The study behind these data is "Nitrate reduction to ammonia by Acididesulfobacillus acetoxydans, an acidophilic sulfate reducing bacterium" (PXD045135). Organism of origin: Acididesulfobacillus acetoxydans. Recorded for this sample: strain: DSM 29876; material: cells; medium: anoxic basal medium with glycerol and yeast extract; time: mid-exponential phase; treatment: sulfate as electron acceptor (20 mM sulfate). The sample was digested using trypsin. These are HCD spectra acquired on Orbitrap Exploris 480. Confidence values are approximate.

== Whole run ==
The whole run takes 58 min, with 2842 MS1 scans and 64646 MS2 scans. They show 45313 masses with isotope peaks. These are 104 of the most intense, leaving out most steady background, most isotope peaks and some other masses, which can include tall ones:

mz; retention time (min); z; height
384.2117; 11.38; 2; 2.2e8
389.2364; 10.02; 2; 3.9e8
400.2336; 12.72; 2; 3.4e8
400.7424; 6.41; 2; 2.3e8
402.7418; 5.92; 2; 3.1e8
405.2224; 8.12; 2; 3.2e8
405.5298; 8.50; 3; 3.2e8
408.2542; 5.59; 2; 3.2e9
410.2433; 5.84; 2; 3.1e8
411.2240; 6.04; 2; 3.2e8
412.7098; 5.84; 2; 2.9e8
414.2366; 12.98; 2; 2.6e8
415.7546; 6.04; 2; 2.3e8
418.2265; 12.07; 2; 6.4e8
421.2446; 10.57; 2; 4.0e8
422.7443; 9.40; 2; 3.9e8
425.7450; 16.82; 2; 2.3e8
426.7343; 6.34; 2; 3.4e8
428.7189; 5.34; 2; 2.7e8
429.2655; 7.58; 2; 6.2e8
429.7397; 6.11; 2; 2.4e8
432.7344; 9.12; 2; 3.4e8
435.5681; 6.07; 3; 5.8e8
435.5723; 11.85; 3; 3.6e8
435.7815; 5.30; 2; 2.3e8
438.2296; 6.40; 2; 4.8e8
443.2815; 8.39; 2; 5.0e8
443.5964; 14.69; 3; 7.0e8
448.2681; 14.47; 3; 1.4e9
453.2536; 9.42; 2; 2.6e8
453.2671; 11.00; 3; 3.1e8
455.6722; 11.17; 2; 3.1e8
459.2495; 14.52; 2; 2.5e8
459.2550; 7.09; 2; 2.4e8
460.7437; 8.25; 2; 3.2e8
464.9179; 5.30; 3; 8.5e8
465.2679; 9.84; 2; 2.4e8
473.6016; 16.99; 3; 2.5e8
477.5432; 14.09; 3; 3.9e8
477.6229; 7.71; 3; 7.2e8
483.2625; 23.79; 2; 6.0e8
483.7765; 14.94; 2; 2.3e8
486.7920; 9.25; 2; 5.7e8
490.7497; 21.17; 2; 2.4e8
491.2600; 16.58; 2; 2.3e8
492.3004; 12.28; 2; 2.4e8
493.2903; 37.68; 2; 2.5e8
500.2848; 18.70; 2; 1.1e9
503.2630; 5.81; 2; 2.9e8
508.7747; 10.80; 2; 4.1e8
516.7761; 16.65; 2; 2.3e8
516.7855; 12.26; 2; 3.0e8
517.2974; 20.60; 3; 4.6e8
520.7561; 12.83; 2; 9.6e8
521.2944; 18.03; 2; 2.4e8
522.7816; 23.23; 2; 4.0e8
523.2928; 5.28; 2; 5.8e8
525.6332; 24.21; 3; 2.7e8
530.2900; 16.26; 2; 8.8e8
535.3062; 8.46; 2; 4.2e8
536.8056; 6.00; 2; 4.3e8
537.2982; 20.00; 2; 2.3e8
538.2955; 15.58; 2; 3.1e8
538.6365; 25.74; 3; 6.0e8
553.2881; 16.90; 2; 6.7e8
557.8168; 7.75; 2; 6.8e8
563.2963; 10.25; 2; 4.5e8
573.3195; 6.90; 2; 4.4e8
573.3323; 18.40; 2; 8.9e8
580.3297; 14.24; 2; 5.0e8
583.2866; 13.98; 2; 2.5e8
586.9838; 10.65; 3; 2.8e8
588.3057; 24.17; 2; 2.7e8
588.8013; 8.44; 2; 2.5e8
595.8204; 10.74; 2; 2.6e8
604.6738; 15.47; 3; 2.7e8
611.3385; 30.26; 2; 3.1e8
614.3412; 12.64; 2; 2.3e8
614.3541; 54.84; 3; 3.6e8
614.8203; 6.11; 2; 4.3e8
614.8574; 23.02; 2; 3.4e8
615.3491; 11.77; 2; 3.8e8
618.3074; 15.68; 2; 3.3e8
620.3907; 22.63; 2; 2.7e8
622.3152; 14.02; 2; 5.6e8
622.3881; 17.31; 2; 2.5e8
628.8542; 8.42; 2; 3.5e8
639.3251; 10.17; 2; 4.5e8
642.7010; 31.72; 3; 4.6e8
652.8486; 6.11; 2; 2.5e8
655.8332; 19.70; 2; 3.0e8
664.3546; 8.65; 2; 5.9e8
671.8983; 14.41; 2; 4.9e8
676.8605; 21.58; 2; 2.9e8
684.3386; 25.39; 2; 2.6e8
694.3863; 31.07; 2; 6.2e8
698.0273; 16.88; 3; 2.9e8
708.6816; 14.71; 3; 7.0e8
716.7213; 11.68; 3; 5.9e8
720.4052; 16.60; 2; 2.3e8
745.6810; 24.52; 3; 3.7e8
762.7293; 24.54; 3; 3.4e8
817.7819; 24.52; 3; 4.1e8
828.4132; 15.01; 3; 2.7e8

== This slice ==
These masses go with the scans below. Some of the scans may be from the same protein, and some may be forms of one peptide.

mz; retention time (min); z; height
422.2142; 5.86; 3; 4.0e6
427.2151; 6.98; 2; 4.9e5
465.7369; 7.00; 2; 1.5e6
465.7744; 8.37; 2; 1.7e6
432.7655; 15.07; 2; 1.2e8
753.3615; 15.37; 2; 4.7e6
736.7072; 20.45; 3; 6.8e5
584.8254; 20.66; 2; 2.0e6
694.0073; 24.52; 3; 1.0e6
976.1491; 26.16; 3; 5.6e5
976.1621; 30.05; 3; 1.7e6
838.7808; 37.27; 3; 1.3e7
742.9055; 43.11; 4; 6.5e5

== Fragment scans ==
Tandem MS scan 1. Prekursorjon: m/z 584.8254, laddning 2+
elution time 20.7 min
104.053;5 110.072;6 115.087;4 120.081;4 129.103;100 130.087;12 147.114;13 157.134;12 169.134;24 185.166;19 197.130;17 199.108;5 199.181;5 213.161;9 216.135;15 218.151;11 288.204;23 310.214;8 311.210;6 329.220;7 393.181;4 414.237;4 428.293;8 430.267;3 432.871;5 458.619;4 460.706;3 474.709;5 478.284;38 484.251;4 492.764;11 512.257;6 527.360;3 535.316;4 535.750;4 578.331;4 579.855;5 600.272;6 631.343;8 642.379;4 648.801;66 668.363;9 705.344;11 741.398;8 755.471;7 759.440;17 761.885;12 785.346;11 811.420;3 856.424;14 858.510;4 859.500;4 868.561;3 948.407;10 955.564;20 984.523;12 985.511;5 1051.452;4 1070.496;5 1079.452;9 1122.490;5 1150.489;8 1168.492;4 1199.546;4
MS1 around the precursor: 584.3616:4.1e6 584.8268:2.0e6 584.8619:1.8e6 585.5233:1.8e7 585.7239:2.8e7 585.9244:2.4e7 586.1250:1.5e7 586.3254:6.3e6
Assignment: AIKDYGLNFK
Estimated confidence: 90%
From: Substrate binding domain of ABC-type glycine betaine transport system (DEACI_1259, A0A8S0XB02)
Ion assignments: 120.08 immonium F, 129.10 y1-H2O, 130.09 y1-NH3, 147.11 y1, 157.13 a2, 484.25 y8-NH3++, 492.76 y8++, 578.33 y5, 741.40 y6, 856.42 y7, 984.52 y8
Looks chimeric with: LVPVKDLDLR/2 at m/z 584.36, with 213.16 b2, 288.20 y2, 310.21 b3, 631.34 y5, 759.44 y6, 858.51 y7, 955.56 y8

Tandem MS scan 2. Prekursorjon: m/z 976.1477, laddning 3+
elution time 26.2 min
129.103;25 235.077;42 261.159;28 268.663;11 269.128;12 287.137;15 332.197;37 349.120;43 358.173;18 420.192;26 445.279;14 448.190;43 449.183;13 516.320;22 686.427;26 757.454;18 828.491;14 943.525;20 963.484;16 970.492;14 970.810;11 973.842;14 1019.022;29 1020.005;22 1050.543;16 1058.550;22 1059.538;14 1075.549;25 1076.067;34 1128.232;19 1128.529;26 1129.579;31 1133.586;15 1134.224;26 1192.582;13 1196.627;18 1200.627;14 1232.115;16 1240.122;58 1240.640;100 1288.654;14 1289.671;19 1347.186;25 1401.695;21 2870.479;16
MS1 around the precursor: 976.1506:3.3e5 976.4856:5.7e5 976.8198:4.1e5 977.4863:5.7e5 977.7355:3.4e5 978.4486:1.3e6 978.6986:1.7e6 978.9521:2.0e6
Assignment: M[+15.9949]SNVSNQLSSGYKINSAADDAAGLAIANK
Estimated confidence: 99%
From: Flagellin (DEACI_2053, A0A8S0Y4S5)
Ion assignments: 129.10 y1-H2O, 235.08 b2, 261.16 y2, 332.20 y3, 349.12 b3, 420.19 a4, 445.28 y4, 448.19 b4, 516.32 y5, 686.43 y7, 757.45 y8, 828.49 y9, 943.53 y10, 970.49 precursor-NH3+++, 1019.02 y21++, 1058.55 y11, 1075.55 y22++, 1129.58 y12, 1196.63 y24++, 1200.63 y13, 1240.12 y25++, 1289.67 y26++, 1401.70 y15

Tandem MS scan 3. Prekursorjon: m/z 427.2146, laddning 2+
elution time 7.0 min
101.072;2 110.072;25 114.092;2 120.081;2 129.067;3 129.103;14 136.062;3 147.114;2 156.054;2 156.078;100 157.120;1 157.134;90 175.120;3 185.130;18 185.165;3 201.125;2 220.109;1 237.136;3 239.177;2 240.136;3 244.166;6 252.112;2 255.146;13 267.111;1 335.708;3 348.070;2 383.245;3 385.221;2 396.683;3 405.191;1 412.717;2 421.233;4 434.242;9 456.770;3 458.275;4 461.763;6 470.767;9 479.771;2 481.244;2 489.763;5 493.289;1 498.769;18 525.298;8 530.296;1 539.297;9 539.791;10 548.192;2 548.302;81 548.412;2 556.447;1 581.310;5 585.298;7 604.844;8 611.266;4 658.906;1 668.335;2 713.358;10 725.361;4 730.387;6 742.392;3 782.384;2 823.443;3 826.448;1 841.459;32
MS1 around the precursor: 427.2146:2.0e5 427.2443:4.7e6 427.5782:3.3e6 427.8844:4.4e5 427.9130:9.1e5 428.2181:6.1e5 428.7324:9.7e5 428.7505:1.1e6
Assignment: AGGSFSATR
Estimated confidence: 90%
From: Glycoside hydrolase/deacetylase, beta/alpha-barrel (DEACI_0287, A0A8S0WVK5)
Ion assignments: 101.07 a2, 120.08 immonium F, 129.07 b2, 175.12 y1, 434.24 y4, 581.31 y5, 668.34 y6, 725.36 y7, 782.38 y8

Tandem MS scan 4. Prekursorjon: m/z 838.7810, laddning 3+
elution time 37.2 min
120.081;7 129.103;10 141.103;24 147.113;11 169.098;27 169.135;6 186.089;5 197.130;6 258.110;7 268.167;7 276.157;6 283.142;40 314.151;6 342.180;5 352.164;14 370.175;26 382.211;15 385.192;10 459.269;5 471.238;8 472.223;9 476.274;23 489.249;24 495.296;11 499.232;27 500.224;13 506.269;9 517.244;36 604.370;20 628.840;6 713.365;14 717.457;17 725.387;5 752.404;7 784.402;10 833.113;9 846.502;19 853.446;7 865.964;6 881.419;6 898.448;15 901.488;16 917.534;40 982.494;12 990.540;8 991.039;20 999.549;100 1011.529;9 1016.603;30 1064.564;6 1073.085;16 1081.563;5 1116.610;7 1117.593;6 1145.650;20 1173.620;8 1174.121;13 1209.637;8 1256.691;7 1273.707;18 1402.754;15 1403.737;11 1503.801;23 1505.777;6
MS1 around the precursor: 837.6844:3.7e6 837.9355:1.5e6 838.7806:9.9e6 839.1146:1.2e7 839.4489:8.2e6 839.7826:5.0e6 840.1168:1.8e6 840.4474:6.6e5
Assignment: PANSFPVANLTEQEVAEIKSLEK
Estimated confidence: 99%
From: Uncharacterized protein (DEACI_0428, A0A8S0W6F5)
Ion assignments: 120.08 immonium F, 129.10 y1-H2O, 141.10 a2, 147.11 y1, 169.10 b2, 169.14 int PV-CO, 186.09 int AN, 197.13 int PV, 258.11 int EQ, 268.17 int PVA, 276.16 y2, 283.14 b3, 342.18 a4, 352.16 b4-H2O, 370.18 b4, 382.21 int PVAN, 459.27 y8++, 476.27 y4, 489.25 a5, 495.30 int PVANL, 499.23 b5-H2O, 517.24 b5, 604.37 y5, 628.84 y11-NH3++, 713.37 b7, 717.46 y6, 752.40 y13++, 784.40 b8, 833.11 precursor-NH3+++, 846.50 y7, 865.96 y15++, 881.42 b9-NH3, 898.45 b9, 901.49 y16++, 917.53 y8, 990.54 y18-H2O++, 991.04 y18-NH3++, 999.55 y18++, 1011.53 b10, 1016.60 y9, 1064.56 y19-NH3++, 1073.09 y19++, 1116.61 y20++, 1145.65 y10, 1173.62 y21++, 1174.12 y21++ M+1, 1256.69 y11-NH3, 1273.71 y11, 1402.75 y12, 1503.80 y13

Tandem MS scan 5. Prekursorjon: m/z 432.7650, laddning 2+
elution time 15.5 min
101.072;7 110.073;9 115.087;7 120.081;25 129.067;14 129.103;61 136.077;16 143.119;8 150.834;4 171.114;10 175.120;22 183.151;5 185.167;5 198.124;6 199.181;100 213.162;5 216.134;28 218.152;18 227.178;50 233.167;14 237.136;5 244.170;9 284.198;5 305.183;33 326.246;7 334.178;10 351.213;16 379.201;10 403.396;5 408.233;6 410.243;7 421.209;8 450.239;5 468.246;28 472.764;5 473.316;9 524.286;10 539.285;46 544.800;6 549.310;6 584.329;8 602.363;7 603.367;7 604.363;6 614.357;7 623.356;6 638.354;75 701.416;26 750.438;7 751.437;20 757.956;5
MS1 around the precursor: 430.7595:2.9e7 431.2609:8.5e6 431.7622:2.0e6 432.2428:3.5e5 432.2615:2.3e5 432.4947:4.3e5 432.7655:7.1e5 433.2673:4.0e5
Assignment: ILVAYSKA
Estimated confidence: 99%
From: Uncharacterized protein (DEACI_0428, A0A8S0W6F5)
Ion assignments: 136.08 immonium Y, 143.12 int VA-CO, 171.11 int VA, 185.17 int LV-CO, 198.12 int SK-H2O, 199.18 a2, 213.16 int LV, 216.13 int SK, 218.15 y2, 227.18 b2, 284.20 int LVA, 305.18 y3, 326.25 b3, 334.18 int VAY, 379.20 int YSK, 421.21 int VAYS, 450.24 y4-H2O, 468.25 y4, 539.29 y5, 638.35 y6, 751.44 y7

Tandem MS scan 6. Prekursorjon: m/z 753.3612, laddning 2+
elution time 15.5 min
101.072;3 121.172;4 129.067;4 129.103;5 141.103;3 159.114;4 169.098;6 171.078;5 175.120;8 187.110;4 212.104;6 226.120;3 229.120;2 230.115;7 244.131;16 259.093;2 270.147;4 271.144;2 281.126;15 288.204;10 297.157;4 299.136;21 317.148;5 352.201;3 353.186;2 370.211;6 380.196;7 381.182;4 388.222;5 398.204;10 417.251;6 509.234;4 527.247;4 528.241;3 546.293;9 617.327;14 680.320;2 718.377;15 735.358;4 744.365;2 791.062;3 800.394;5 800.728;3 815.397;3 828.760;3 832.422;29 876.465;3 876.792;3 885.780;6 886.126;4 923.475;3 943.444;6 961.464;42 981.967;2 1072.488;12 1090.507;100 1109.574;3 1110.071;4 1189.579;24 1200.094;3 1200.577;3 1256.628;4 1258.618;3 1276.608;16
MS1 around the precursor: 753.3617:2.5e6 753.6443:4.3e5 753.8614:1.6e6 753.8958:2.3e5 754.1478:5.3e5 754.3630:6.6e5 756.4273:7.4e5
Assignment: GATSVEENTAEEIR
Estimated confidence: 99%
From: chorismate mutase (DEACI_2585, A0A8S0XY28)
Ion assignments: 101.07 a2, 129.07 b2, 159.11 int SV-CO, 169.10 int SV-H2O, 175.12 y1, 187.11 int SV, 212.10 b3-H2O, 229.12 int VE, 230.12 b3, 259.09 int EE, 288.20 y2, 299.14 b4-H2O, 317.15 b4, 398.20 b5-H2O, 417.25 y3, 527.25 b6-H2O, 546.29 y4, 617.33 y5, 680.32 y12-H2O++, 718.38 y6, 744.37 precursor-H2O++, 815.40 y7-NH3, 832.42 y7, 943.44 y8-H2O, 961.46 y8, 1072.49 y9-H2O, 1090.51 y9, 1189.58 y10, 1276.61 y11

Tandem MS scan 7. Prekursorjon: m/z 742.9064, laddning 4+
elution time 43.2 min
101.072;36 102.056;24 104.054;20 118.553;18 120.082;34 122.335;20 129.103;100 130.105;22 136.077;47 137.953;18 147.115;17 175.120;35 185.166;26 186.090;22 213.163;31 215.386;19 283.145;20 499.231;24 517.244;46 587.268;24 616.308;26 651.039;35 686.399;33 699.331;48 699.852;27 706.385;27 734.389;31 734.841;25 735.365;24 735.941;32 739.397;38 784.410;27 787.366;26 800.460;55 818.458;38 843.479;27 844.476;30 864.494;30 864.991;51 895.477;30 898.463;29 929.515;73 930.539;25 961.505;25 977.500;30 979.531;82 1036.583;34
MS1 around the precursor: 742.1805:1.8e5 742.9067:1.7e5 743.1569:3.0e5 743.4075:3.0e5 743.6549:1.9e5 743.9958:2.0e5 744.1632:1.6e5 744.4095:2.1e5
Compared with scan 4, the neutral mass is about 454.28 Da heavier. Shared peaks include scan 4's b3, b5, b8 and b9. Shifted by that mass, divided by the ion's charge: that scan's y4 to 930.54 (y8 here), y8++ to 686.40 (y12++ here), y13++ to 979.53 (y17++ here).
Assignment: PANSFPVANLTEQEVAEIKSLEKALNR
Estimated confidence: 90%
From: Uncharacterized protein (DEACI_0428, A0A8S0W6F5)
Ion assignments: 101.07 immonium Q, 102.06 immonium E, 120.08 immonium F, 175.12 y1, 283.15 b3, 499.23 b5-H2O, 517.24 b5, 686.40 y12++, 735.94 y13++, 784.41 b8, 800.46 y14++, 864.49 y15++, 864.99 y15++ M+1, 898.46 b9, 930.54 y8, 979.53 y17++

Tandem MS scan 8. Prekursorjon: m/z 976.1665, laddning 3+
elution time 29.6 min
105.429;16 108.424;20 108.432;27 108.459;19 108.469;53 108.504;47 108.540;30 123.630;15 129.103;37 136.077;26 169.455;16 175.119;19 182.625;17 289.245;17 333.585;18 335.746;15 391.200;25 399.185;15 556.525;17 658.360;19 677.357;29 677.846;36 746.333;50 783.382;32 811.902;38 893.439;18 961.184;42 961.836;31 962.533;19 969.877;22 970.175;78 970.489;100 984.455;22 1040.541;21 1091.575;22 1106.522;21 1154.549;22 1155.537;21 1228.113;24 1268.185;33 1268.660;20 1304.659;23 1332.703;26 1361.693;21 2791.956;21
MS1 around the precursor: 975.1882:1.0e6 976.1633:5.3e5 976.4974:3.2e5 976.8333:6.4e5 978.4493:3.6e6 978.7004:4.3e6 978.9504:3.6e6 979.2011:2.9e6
Assignment: SRLDSVIEALGYGPDKAGIHTPEESER
Estimated confidence: 90%
From: DUF2089 domain-containing protein (DEACI_0704, A0A8S0Y1X3)
Ion assignments: 136.08 immonium Y, 175.12 y1, 391.20 y3, 658.36 b6, 746.33 y6, 783.38 y14++, 811.90 y15++, 893.44 y16++, 970.49 precursor-NH3+++, 984.46 y8, 1040.54 b20++, 1154.55 y10, 1228.11 y23++, 1268.66 b24++, 1304.66 b12, 1361.69 b13

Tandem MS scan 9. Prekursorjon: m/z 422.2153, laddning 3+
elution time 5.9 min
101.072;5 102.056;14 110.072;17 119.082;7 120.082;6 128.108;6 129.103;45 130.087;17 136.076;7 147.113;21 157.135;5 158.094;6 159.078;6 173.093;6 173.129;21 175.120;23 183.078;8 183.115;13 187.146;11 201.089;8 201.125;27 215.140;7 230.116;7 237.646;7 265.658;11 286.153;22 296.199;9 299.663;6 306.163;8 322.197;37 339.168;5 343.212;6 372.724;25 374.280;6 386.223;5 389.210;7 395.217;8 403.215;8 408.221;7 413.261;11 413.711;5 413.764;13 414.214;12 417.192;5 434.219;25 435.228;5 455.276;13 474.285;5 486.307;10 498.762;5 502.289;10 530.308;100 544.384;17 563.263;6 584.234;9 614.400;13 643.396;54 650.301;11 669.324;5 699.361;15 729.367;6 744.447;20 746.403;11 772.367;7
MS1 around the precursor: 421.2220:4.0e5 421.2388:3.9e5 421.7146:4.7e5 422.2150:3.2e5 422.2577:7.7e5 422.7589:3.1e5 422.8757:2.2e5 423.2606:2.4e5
Assignment: unknown

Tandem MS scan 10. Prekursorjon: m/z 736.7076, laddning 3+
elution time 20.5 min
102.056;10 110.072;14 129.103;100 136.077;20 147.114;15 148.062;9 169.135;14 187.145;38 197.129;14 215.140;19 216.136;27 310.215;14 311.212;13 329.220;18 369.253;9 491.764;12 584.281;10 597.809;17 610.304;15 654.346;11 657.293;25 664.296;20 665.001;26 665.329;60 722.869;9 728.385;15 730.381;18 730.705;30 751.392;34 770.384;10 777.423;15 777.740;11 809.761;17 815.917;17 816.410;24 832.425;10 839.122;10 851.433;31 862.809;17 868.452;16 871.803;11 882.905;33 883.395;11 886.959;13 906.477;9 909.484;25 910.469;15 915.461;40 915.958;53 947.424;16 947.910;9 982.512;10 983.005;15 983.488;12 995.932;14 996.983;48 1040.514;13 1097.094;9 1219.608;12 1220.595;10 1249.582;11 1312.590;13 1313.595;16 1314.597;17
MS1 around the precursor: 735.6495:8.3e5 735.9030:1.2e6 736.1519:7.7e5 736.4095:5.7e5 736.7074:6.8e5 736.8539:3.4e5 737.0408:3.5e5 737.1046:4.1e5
Assignment: TLYGAAEGHLPDAIRGSEHGR with an M+1 precursor
Estimated confidence: 90%
Ion assignments: 102.06 immonium E, 110.07 immonium H, 136.08 immonium Y, 187.15 a2, 197.13 b2-H2O, 215.14 b2, 491.76 y9++, 597.81 y11++, 654.35 y12++, 665.00 y19+++, 665.33 y19+++ M+1, 722.87 y13++, 730.38 precursor-H2O+++, 730.71 precursor-NH3+++, 751.39 y14++, 815.92 y15++, 851.43 y16++, 886.96 y17++, 915.46 y18++, 915.96 y18++ M+1, 982.51 y9, 996.98 y19++

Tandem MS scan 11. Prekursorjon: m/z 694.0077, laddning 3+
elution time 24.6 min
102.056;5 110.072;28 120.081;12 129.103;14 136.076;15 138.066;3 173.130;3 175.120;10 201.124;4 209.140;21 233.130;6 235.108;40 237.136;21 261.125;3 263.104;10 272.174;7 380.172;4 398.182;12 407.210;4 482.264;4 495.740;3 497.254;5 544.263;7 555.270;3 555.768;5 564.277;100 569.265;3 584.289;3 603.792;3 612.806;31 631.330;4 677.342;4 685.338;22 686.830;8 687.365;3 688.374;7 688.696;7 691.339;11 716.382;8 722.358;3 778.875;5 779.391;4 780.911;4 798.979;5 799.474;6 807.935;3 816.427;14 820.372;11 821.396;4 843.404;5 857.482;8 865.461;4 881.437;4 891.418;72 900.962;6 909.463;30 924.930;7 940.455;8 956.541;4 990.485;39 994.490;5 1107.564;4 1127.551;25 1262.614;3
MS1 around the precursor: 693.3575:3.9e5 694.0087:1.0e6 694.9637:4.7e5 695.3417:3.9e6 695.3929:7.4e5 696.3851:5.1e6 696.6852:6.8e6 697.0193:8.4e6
Assignment: DFGEAEGLHTLANKDFSTK
Estimated confidence: 90%
From: Substrate binding domain of ABC-type glycine betaine transport system (DEACI_1259, A0A8S0XB02)
Ion assignments: 102.06 immonium E, 110.07 immonium H, 120.08 immonium F, 129.10 y1-H2O, 235.11 a2, 263.10 b2, 482.26 y4, 631.33 y11++, 716.38 y13++, 780.91 y14++, 816.43 y15++, 900.96 y17-NH3++, 909.46 y17++, 1107.56 y10-NH3

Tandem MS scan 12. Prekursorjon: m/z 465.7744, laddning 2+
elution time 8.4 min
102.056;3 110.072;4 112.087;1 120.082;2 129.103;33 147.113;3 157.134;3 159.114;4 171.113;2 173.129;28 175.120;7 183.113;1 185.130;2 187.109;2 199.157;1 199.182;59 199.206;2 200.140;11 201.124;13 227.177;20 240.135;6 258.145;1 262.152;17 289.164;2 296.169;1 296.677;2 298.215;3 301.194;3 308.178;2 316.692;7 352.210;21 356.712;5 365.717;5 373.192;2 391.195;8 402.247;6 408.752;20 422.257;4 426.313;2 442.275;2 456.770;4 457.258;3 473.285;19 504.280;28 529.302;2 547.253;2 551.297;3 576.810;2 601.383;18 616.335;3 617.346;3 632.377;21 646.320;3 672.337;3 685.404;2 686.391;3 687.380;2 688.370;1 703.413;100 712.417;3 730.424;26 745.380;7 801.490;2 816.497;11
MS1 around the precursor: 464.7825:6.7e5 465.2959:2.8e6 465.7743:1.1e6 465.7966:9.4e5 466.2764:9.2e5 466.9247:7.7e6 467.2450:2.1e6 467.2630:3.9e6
Assignment: SLEKALNR
Estimated confidence: 99%
From: Uncharacterized protein (DEACI_0428, A0A8S0W6F5)
Ion assignments: 102.06 immonium E, 112.09 immonium R-NH3, 173.13 a2, 175.12 y1, 183.11 b2-H2O, 201.12 b2, 289.16 y2, 301.19 y5++, 356.71 y6-H2O++, 365.72 y6++, 402.25 y3, 422.26 y7++, 456.77 precursor-H2O++, 457.26 precursor-NH3++, 473.29 y4, 529.30 b5, 601.38 y5, 712.42 y6-H2O, 730.42 y6
Looks chimeric with: IIAKIESR/2 at m/z 465.30, with 227.18 b2, 262.15 y2, 298.22 b3, 391.20 y3, 426.31 b4, 504.28 y4, 632.38 y5, 703.41 y6, 816.50 y7

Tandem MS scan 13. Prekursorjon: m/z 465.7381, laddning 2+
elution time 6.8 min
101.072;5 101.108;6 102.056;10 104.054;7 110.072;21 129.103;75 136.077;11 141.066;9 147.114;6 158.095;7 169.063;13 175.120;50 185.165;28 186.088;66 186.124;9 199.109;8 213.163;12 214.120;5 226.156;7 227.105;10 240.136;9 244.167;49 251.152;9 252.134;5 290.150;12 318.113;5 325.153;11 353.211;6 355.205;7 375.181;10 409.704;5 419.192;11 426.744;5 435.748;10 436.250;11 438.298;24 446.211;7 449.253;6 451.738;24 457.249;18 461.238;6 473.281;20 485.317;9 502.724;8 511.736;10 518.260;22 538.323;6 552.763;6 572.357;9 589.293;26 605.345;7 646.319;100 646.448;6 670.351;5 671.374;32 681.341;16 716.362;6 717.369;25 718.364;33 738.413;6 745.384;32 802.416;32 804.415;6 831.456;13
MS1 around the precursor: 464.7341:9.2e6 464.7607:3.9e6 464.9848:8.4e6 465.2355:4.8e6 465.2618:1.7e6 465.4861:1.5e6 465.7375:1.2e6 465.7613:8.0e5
Assignment: ANVGAVEDR
Estimated confidence: 99%
From: Flagellin (DEACI_2053, A0A8S0Y4S5)
Ion assignments: 102.06 immonium E, 158.10 a2, 169.06 b2-NH3, 175.12 y1, 186.09 b2, 290.15 y2, 325.15 b4-NH3, 419.19 y3, 518.26 y4, 589.29 y5, 646.32 y6, 745.38 y7

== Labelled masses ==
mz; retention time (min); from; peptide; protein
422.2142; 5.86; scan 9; unknown; -
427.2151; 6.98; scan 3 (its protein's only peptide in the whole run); AGGSFSATR; Glycoside hydrolase/deacetylase, beta/alpha-barrel (A0A8S0WVK5) (rests on one peptide)
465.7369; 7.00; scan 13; ANVGAVEDR; Flagellin (A0A8S0Y4S5)
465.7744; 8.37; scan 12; SLEKALNR; Uncharacterized protein (A0A8S0W6F5)
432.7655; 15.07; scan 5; ILVAYSKA; Uncharacterized protein (A0A8S0W6F5)
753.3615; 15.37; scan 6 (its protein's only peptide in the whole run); GATSVEENTAEEIR; chorismate mutase (A0A8S0XY28) (rests on one peptide)
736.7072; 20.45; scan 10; TLYGAAEGHLPDAIRGSEHGR with an M+1 precursor; -
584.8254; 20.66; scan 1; AIKDYGLNFK; Substrate binding domain of ABC-type glycine betaine transport system (A0A8S0XB02)
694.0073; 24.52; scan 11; DFGEAEGLHTLANKDFSTK; Substrate binding domain of ABC-type glycine betaine transport system (A0A8S0XB02)
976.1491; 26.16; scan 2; M[+15.9949]SNVSNQLSSGYKINSAADDAAGLAIANK; Flagellin (A0A8S0Y4S5)
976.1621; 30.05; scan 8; SRLDSVIEALGYGPDKAGIHTPEESER; DUF2089 domain-containing protein (A0A8S0Y1X3)
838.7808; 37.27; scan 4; PANSFPVANLTEQEVAEIKSLEK; Uncharacterized protein (A0A8S0W6F5)
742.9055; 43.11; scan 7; PANSFPVANLTEQEVAEIKSLEKALNR; Uncharacterized protein (A0A8S0W6F5)

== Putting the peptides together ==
- Scans 1 and 11: 2 peptides of Substrate binding domain of ABC-type glycine betaine transport system (DEACI_1259, A0A8S0XB02). These scans cover residues 179-188 and 236-254 of its 306 residues.
- Scans 2 and 13: 2 peptides of Flagellin (DEACI_2053, A0A8S0Y4S5). These scans cover residues 25-53 and 214-222 of its 285 residues.
- Scans 4, 5, 7 and 12: 4 peptides of Uncharacterized protein (DEACI_0428, A0A8S0W6F5). These scans cover residues 2-28 and 36-43 of its 43 residues.